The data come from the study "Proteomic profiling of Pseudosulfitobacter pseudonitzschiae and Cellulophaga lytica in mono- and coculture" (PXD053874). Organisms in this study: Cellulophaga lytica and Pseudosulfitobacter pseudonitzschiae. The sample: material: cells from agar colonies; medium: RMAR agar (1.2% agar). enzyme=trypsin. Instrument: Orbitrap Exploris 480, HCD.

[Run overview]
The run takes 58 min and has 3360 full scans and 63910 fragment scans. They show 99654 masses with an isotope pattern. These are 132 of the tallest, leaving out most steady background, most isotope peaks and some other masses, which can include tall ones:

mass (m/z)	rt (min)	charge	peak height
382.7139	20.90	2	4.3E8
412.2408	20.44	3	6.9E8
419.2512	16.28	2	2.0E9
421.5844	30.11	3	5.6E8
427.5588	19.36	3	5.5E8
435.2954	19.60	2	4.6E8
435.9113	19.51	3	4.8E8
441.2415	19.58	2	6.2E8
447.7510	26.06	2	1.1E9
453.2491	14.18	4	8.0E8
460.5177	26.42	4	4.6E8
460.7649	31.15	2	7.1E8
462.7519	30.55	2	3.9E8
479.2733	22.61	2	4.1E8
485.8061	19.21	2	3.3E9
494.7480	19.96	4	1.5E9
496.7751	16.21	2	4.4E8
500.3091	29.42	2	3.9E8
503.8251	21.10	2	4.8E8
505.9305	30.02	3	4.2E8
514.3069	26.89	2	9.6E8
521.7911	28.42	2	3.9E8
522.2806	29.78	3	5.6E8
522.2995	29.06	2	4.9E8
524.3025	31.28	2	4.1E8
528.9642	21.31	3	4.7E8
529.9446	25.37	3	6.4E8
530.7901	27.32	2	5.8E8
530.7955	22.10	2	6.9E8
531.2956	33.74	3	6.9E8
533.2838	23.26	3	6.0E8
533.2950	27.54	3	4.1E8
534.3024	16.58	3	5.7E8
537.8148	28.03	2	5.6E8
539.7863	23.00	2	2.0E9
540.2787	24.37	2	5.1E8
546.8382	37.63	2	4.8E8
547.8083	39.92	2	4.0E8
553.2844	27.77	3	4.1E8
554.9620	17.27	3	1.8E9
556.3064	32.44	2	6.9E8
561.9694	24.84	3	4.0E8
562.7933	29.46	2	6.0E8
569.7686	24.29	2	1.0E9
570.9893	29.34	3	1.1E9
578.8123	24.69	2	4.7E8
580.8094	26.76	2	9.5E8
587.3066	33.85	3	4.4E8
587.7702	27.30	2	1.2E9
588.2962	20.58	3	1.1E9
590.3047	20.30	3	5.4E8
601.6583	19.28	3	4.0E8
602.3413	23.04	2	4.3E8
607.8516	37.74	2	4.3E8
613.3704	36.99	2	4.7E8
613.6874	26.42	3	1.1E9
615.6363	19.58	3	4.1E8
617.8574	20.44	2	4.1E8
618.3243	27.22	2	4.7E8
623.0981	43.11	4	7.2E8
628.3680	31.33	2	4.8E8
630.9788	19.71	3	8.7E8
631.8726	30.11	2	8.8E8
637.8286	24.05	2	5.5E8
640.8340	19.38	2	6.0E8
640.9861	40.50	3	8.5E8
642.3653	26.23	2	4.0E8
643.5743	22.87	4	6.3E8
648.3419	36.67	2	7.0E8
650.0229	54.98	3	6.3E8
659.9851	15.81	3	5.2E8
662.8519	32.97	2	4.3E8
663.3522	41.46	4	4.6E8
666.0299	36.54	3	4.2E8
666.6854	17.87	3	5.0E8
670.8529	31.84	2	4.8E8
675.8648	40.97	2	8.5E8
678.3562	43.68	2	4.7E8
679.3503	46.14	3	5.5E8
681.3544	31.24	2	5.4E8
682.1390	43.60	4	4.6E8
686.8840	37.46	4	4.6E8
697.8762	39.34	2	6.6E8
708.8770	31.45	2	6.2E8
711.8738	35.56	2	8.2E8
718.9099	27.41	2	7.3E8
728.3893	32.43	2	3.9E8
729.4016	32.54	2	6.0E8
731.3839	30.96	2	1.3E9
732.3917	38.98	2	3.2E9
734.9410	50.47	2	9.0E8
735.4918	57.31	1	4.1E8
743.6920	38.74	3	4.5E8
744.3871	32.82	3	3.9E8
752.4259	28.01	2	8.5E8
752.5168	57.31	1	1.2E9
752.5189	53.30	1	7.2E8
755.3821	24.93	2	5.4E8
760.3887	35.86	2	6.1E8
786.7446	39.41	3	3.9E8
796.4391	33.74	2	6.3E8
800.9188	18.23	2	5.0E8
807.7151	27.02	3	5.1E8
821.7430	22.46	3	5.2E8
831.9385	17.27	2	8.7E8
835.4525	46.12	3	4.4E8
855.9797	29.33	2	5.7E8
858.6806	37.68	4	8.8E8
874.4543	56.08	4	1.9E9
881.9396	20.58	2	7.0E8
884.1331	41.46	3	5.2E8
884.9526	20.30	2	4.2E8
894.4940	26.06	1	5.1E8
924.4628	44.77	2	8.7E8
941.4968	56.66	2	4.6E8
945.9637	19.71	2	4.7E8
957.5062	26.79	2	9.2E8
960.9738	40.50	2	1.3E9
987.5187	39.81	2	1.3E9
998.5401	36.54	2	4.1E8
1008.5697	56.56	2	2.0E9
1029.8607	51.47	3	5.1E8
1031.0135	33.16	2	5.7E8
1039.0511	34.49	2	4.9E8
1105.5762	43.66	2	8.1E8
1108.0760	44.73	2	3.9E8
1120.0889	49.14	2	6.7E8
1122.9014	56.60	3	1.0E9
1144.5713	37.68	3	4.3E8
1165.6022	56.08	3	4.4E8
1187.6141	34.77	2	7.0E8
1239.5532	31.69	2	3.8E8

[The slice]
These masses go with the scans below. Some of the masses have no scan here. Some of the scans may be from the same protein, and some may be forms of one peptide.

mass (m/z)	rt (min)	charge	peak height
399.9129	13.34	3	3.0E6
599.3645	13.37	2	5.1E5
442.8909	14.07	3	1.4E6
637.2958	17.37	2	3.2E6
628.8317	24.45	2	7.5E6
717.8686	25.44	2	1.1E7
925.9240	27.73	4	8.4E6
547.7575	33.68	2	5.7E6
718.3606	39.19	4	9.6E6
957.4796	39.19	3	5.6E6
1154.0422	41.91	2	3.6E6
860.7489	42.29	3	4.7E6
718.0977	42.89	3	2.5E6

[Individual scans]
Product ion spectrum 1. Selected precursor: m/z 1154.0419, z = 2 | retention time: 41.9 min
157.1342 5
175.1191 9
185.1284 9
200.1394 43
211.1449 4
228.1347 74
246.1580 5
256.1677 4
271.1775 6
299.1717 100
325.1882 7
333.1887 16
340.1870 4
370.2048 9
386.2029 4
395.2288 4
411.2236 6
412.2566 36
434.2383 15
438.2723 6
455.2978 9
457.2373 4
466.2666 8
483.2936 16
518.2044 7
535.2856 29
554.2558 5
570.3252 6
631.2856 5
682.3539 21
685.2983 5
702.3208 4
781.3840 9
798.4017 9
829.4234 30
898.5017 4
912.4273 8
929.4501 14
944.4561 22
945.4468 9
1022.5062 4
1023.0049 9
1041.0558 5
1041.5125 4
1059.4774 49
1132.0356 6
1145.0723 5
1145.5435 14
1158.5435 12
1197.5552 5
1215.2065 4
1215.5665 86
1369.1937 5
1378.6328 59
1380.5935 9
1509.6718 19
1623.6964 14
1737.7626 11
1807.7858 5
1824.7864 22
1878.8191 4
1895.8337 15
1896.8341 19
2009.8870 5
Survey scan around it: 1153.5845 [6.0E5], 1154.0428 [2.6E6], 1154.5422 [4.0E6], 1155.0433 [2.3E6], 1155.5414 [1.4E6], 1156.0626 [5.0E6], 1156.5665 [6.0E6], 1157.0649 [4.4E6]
Likeliest peptide: NIALASNNMYGVDDFFTTSAR
Match probability: 0.99
From: Endo-1,3-beta-glucanase btgC (Celly_1230, F0RGM9)
Ion assignments: 299.1717 b(3); 1215.5665 y(11); 228.1347 b(2); 1378.6328 y(12); 1059.4774 y(9); 200.1394 a(2); 412.2566 b(4); 829.4234 y(7); 535.2856 y(5); 944.4561 y(8); 1824.7864 y(16); 682.3539 y(6); 1509.6718 y(13); 1896.8341 y(17) iso1; 483.2936 b(5); 333.1887 y(3); 1895.8337 y(17); 434.2383 y(4); 929.4501 b(9); 1158.5435 y(10); 1737.7626 y(15); 781.3840 b(8)-NH3; 175.1191 y(1); 185.1284 internal IA; 455.2978 a(5); 912.4273 b(9)-NH3; 466.2666 b(5)-NH3; 271.1775 a(3); 570.3252 b(6); 157.1342 internal IA-CO; 246.1580 y(2); 1197.5552 y(11)-H2O; 256.1677 internal ALA; 386.2029 internal LASN; 395.2288 b(4)-NH3

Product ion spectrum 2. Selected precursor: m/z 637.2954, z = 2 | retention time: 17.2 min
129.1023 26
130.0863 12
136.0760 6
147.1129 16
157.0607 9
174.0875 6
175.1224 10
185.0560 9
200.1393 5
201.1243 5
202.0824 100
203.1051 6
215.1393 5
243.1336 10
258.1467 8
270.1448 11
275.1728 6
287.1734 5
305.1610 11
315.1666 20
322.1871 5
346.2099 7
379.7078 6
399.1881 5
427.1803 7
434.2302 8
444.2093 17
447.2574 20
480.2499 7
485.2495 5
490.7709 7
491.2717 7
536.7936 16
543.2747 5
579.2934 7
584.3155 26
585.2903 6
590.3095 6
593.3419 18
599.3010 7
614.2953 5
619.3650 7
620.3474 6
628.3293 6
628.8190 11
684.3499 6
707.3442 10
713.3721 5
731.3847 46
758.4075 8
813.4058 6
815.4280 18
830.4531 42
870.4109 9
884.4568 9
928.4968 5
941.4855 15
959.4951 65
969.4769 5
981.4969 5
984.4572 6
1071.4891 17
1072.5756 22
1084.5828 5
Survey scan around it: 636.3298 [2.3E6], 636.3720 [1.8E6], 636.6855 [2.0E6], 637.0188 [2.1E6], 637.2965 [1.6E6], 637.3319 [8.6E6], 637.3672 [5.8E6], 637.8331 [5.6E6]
Likeliest peptide: TTSNYQQEFR
Match probability: 0.90
From: Response regulator receiver protein (Celly_2971, F0RCQ6)
Ion assignments: 1071.4891 y(8); 305.1610 y(2)-NH3; 175.1224 y(1); 707.3442 y(5); 870.4109 y(6); 579.2934 y(4); 136.0760 imm Y; 203.1051 b(2); 984.4572 y(7); 322.1871 y(2)

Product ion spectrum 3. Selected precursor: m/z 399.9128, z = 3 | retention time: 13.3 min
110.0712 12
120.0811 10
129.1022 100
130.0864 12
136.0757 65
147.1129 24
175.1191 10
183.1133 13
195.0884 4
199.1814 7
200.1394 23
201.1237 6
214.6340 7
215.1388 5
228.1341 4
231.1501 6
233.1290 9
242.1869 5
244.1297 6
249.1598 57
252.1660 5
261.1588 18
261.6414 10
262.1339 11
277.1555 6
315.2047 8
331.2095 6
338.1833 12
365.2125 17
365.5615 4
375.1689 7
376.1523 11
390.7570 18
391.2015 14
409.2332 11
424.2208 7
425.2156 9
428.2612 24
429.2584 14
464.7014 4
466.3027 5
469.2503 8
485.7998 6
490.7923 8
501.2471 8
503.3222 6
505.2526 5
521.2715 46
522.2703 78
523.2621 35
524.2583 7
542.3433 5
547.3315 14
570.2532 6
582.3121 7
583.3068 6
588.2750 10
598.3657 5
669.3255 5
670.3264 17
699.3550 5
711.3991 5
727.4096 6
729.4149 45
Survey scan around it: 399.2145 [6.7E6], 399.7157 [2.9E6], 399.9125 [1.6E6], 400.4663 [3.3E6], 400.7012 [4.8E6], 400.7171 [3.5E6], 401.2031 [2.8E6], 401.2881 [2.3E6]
Likeliest peptide: NLIKPELKDK
Match probability: 0.99
From: Response regulator receiver protein (Celly_2971, F0RCQ6)
Ion assignments: 129.1022 y(1)-H2O; 729.4149 y(6); 147.1129 y(1); 200.1394 a(2); 365.2125 y(6) 2+; 429.2584 y(7) 2+; 130.0864 y(1)-NH3; 503.3222 y(4); 244.1297 y(2)-H2O; 485.7998 y(8) 2+; 252.1660 y(4) 2+; 711.3991 y(6)-H2O; 542.3433 y(9) 2+; 228.1341 b(2)
Further peaks fit a co-eluting peptide: LQGHPTTHEGLPGVR/4 at m/z 400.47, with 175.1191 y(1); 331.2095 y(3); 428.2612 y(4); 598.3657 y(6); 727.4096 y(7)

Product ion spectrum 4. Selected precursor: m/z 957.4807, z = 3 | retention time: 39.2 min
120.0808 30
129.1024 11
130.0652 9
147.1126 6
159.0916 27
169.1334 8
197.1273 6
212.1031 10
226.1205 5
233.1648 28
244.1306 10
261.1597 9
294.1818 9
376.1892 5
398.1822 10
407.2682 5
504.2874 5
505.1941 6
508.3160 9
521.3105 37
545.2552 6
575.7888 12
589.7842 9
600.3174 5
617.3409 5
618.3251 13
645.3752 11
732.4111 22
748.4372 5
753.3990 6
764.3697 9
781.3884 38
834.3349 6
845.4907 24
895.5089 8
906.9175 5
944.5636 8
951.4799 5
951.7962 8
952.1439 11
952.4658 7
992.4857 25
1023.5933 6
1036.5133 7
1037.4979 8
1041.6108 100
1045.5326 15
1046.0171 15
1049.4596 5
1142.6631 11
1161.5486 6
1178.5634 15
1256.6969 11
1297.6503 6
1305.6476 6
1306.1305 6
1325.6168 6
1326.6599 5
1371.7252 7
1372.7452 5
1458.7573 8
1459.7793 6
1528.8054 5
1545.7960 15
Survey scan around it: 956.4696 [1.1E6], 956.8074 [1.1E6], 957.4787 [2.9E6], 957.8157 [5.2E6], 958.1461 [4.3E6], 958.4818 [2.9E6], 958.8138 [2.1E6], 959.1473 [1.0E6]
Likeliest peptide: FIDKNYPNWFSSDNTPVLSHTLFK
Match probability: 0.99
From: Response regulator receiver protein (Celly_2971, F0RCQ6)
Ion assignments: 1041.6108 y(9); 781.3884 b(6); 521.3105 y(9) 2+; 120.0808 imm F; 233.1648 a(2); 159.0916 imm W; 992.4857 b(8); 845.4907 y(7); 732.4111 y(6); 1545.7960 y(14); 1178.5634 b(9); 1045.5326 y(18) 2+; 618.3251 b(5); 645.3752 y(5); 129.1024 y(1)-H2O; 1256.6969 y(11); 1142.6631 y(10); 212.1031 internal PN; 398.1822 internal PNW; 244.1306 b(4)-NH3 2+; 764.3697 b(6)-NH3; 508.3160 y(4); 589.7842 b(9) 2+; 294.1818 y(2); 261.1597 b(2); 1458.7573 y(13); 169.1334 internal PV-CO; 944.5636 y(8); 951.7962 prec-NH3 3+; 1371.7252 y(12); 1036.5133 y(18)-H2O 2+; 1305.6476 y(22) 2+; 147.1126 y(1); 753.3990 a(6); 1325.6168 b(10); 197.1273 internal PV; 1023.5933 y(9)-H2O; 545.2552 internal PNWF; 1161.5486 b(9)-NH3; 376.1892 b(3); 951.4799 prec-H2O 3+; 407.2682 y(3); 600.3174 b(5)-H2O; 504.2874 b(4)

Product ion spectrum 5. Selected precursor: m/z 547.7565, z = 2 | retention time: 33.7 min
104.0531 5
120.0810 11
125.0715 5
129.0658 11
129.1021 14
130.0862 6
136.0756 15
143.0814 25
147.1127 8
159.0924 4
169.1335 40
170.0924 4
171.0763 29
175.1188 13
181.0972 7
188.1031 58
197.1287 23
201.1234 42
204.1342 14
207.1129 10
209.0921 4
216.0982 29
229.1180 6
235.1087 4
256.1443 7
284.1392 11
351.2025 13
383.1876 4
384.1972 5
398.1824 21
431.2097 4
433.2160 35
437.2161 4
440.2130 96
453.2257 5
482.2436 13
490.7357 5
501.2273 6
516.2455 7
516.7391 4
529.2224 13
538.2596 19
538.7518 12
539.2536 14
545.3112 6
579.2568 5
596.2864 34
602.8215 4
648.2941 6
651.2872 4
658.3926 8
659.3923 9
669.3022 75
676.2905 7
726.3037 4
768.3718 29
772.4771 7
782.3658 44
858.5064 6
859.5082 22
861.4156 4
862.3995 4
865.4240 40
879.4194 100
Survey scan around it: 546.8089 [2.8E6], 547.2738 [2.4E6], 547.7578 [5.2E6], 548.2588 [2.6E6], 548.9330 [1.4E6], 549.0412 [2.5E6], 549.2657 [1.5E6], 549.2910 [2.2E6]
Likeliest peptide: NTPWNMFGK
Match probability: 0.90
From: Endo-1,3-beta-glucanase btgC (Celly_1230, F0RGM9)
Ion assignments: 879.4194 y(7); 440.2130 y(7) 2+; 188.1031 a(2); 782.3658 y(6); 596.2864 y(5); 216.0982 b(2); 398.1824 internal PWN; 204.1342 y(2); 539.2536 prec-H2O 2+ iso1; 129.1021 y(1)-H2O; 351.2025 y(3); 482.2436 y(4); 529.2224 internal PWNM; 538.7518 prec-H2O 2+; 284.1392 internal PW; 120.0810 imm F; 147.1127 y(1); 676.2905 internal PWNMF; 256.1443 internal PW-CO; 130.0862 y(1)-NH3; 490.7357 y(8) 2+; 104.0531 imm M; 579.2568 y(5)-NH3; 862.3995 y(7)-NH3; 159.0924 imm W; 726.3037 b(6)-H2O

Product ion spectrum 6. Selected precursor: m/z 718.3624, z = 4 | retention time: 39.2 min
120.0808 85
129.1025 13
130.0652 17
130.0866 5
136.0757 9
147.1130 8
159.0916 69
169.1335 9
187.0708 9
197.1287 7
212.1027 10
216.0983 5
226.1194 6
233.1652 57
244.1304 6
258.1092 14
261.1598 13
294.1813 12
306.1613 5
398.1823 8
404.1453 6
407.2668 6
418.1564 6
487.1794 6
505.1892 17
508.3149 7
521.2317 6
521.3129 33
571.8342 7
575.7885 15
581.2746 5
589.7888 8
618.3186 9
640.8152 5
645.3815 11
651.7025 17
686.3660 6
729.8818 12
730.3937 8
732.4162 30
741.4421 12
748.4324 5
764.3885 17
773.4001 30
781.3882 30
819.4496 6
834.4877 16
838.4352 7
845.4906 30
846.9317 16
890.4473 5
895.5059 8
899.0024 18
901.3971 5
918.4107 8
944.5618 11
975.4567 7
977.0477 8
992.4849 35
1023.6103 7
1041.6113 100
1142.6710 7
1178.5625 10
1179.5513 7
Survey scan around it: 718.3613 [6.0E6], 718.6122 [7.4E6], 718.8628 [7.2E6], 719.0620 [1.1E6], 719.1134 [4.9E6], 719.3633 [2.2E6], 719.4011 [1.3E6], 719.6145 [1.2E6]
The same neutral mass as scan 4, at another charge and at about the same time. Recurring here: scan 4's y(3), y(4), y(5), y(7), y(8), y(9), y(9) 2+ and y(10).
Likeliest peptide: FIDKNYPNWFSSDNTPVLSHTLFK
Match probability: 0.99
From: Response regulator receiver protein (Celly_2971, F0RCQ6)
Ion assignments: 1041.6113 y(9); 120.0808 imm F; 159.0916 imm W; 233.1652 a(2); 992.4849 b(8); 521.3129 y(9) 2+; 845.4906 y(7); 781.3882 b(6); 773.4001 y(14) 2+; 764.3885 y(14)-H2O 2+; 846.9317 y(15) 2+; 261.1598 b(2); 129.1025 y(1)-H2O; 294.1813 y(2); 729.8818 y(13) 2+; 645.3815 y(5); 944.5618 y(8); 1178.5625 b(9); 212.1027 internal PN; 136.0757 imm Y; 618.3186 b(5); 169.1335 internal PV-CO; 147.1130 y(1); 398.1823 internal PNW; 589.7888 b(9) 2+; 1023.6103 y(9)-H2O; 1142.6710 y(10); 508.3149 y(4); 571.8342 y(10) 2+; 197.1287 internal PV; 975.4567 b(8)-NH3; 418.1564 internal SDNT; 686.3660 y(12) 2+; 404.1453 internal SSDN; 244.1304 b(4)-NH3 2+; 407.2668 y(3); 130.0866 y(1)-NH3; 581.2746 b(9)-NH3 2+; 216.0983 internal NT

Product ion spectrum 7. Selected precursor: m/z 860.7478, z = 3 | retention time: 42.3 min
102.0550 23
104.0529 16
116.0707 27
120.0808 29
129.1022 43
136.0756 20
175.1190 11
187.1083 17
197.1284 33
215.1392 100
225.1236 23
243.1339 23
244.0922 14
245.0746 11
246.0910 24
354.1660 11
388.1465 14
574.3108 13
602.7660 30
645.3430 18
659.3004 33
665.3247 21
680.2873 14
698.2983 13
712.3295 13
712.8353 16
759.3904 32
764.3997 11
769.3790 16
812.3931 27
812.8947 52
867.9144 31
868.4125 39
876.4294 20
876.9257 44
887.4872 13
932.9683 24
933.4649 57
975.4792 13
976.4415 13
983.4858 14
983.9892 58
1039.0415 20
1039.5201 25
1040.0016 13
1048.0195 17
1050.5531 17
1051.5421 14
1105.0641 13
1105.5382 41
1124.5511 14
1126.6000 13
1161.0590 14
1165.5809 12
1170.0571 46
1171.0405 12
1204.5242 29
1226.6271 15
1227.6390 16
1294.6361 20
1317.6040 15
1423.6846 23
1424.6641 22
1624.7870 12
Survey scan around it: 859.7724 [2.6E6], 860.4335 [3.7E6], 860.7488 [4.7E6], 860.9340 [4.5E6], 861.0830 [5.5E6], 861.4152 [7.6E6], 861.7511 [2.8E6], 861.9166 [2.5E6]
Likeliest peptide: EIEDQTLQSIEEDYKNAWNVR
Match probability: 0.99
From: Endo-1,3-beta-glucanase btgC (Celly_1230, F0RGM9)
Ion assignments: 215.1392 a(2); 812.8947 y(13) 2+ iso1; 868.4125 y(14)-NH3 2+ iso1; 759.3904 y(6); 867.9144 y(14)-NH3 2+; 812.3931 y(13) 2+; 932.9683 y(15) 2+; 243.1339 b(2); 1423.6846 y(11); 102.0550 a(1); 225.1236 b(2)-H2O; 876.4294 y(14) 2+; 1294.6361 y(10); 136.0756 imm Y; 645.3430 y(5); 1050.5531 y(8); 712.8353 y(11) 2+ iso1; 983.4858 y(16) 2+; 1161.0590 y(19)-NH3 2+; 887.4872 y(7); 574.3108 y(4); 698.2983 b(6)-H2O; 712.3295 y(11) 2+; 1165.5809 y(9); 175.1190 y(1); 354.1660 b(3)-H2O

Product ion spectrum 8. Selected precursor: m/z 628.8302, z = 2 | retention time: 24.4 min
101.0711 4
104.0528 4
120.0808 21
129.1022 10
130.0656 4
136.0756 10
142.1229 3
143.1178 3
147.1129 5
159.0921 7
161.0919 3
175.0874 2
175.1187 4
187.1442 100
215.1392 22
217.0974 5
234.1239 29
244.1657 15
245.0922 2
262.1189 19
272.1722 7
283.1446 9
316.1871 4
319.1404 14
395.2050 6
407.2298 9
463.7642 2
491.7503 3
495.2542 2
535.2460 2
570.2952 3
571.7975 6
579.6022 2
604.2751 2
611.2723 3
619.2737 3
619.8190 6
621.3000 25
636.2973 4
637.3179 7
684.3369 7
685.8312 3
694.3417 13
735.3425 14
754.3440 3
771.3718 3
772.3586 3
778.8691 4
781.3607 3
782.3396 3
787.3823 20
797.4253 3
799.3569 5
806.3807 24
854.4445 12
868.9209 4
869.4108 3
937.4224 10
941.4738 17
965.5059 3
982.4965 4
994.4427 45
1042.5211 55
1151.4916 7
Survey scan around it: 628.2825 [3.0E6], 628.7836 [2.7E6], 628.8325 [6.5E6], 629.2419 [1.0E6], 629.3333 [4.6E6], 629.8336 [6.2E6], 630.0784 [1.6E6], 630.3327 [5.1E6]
Likeliest peptide: TITSGINYYPK
Match probability: 0.99
From: Endo-1,3-beta-glucanase btgC (Celly_1230, F0RGM9)
Ion assignments: 187.1442 a(2); 1042.5211 y(9); 215.1392 b(2); 941.4738 y(8); 244.1657 y(2); 854.4445 y(7); 129.1022 y(1)-H2O; 136.0756 imm Y; 407.2298 y(3); 684.3369 y(5); 619.8190 prec-H2O 2+; 147.1129 y(1); 316.1871 b(3); 570.2952 y(4); 797.4253 y(6)
Further peaks fit a co-eluting peptide: NFGMANPEGYR/2 at m/z 628.28, with 175.1187 y(1); 262.1189 b(2); 319.1404 b(3); 395.2050 y(3); 621.3000 y(5); 735.3425 y(6); 806.3807 y(7); 937.4224 y(8); 994.4427 y(9)

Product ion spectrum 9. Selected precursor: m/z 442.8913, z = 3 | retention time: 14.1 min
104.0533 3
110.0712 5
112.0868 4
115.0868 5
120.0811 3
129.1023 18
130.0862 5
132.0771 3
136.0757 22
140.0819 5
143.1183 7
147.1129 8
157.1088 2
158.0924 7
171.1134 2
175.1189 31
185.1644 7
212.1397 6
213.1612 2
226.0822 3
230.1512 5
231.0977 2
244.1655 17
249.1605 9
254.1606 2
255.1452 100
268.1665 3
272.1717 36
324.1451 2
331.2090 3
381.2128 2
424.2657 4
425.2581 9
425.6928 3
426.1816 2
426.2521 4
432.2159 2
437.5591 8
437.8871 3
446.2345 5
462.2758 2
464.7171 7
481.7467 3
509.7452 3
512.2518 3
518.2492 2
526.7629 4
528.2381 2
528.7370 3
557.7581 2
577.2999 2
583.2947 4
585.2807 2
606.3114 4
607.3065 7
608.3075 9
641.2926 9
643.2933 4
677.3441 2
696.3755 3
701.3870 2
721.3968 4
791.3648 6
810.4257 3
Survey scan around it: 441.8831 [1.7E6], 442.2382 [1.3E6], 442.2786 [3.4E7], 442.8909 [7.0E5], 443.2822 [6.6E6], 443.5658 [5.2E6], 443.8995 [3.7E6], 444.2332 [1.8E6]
Likeliest peptide: IVWHNTTNEGR
Match probability: 0.60
From: Endo-1,3-beta-glucanase btgC (Celly_1230, F0RGM9), if the peptide is right
Ion assignments: 175.1189 y(1); 185.1644 a(2); 464.7171 y(8) 2+; 158.0924 y(1)-NH3; 791.3648 y(7); 110.0712 imm H; 112.0868 imm R-NH3; 557.7581 y(9) 2+; 213.1612 b(2); 157.1088 y(1)-H2O

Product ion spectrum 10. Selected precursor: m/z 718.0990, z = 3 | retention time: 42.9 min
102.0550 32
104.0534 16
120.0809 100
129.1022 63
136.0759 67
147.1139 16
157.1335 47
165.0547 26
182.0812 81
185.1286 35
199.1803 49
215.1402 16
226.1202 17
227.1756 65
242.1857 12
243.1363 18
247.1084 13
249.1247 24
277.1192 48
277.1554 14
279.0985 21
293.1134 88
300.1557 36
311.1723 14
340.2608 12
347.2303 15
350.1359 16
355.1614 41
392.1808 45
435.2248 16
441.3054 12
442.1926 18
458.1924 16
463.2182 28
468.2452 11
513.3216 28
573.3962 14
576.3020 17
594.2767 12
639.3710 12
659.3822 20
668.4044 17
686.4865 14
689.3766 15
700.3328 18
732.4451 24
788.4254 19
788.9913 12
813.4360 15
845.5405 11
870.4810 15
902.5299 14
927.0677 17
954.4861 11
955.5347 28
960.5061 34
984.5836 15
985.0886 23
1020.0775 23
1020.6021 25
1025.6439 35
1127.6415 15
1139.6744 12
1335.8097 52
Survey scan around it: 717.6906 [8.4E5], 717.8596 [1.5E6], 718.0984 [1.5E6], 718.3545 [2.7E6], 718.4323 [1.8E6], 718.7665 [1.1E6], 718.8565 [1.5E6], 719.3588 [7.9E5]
Likeliest peptide: IADYLIKPVNPNQILLSLK
Match probability: 0.99
From: Response regulator receiver protein (Celly_2971, F0RCQ6)
Ion assignments: 136.0759 imm Y; 129.1022 y(1)-H2O; 1335.8097 y(12); 157.1335 a(2); 392.1808 internal DYL; 300.1557 b(3); 185.1286 b(2); 1025.6439 y(9); 513.3216 y(9) 2+; 463.2182 b(4); 732.4451 y(13) 2+; 985.0886 y(17) 2+ iso1; 668.4044 y(12) 2+; 576.3020 b(5); 927.0677 y(16) 2+; 350.1359 internal ADY; 435.2248 a(4); 147.1139 y(1); 347.2303 y(3); 689.3766 b(6); 1127.6415 b(10); 984.5836 y(17) 2+; 686.4865 y(6); 573.3962 y(5); 311.1723 internal PVN; 242.1857 y(2)-H2O; 340.2608 internal ILL; 788.9913 y(14) 2+; 1139.6744 y(10); 845.5405 y(15) 2+

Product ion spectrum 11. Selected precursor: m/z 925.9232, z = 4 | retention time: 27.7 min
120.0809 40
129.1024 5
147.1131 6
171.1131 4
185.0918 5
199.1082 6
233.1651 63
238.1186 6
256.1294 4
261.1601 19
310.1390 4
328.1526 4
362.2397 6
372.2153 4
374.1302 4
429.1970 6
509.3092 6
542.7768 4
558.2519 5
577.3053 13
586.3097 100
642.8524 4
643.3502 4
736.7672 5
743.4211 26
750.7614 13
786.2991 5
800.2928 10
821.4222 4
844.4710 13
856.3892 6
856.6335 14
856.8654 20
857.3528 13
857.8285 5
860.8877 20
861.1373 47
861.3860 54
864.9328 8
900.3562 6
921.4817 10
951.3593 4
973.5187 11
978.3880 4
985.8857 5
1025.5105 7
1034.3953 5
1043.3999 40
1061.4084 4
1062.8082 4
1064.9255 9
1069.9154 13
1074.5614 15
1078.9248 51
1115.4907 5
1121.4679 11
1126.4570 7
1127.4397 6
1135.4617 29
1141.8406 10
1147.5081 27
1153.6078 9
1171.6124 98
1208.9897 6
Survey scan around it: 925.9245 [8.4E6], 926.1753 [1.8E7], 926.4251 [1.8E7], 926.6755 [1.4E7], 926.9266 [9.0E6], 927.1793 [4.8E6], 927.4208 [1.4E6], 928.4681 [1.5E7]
Likeliest peptide: no confident match

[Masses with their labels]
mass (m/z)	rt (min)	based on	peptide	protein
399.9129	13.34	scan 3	NLIKPELKDK	Response regulator receiver protein (F0RCQ6)
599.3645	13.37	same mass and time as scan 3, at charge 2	NLIKPELKDK	Response regulator receiver protein (F0RCQ6)
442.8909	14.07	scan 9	IVWHNTTNEGR (uncertain)	Endo-1,3-beta-glucanase btgC (F0RGM9), if the peptide is right
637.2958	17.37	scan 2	TTSNYQQEFR	Response regulator receiver protein (F0RCQ6)
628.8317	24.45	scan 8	TITSGINYYPK	Endo-1,3-beta-glucanase btgC (F0RGM9)
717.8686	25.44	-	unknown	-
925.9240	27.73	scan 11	unknown	-
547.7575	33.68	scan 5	NTPWNMFGK	Endo-1,3-beta-glucanase btgC (F0RGM9)
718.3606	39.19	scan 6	FIDKNYPNWFSSDNTPVLSHTLFK	Response regulator receiver protein (F0RCQ6)
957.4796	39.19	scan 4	FIDKNYPNWFSSDNTPVLSHTLFK	Response regulator receiver protein (F0RCQ6)
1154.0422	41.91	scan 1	NIALASNNMYGVDDFFTTSAR	Endo-1,3-beta-glucanase btgC (F0RGM9)
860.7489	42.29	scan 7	EIEDQTLQSIEEDYKNAWNVR	Endo-1,3-beta-glucanase btgC (F0RGM9)
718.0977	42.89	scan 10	IADYLIKPVNPNQILLSLK	Response regulator receiver protein (F0RCQ6)

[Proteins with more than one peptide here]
- Scans 1, 5, 7 and 8: 4 peptides of Endo-1,3-beta-glucanase btgC (Celly_1230, F0RGM9). These scans cover residues 69-110 and 215-234 of its 507 residues. Scan 9 may belong here too.
- Scans 2, 3, 4, 6 and 10: 4 peptides of Response regulator receiver protein (Celly_2971, F0RCQ6). These scans cover residues 98-116, 129-138 and 193-226 of its 514 residues.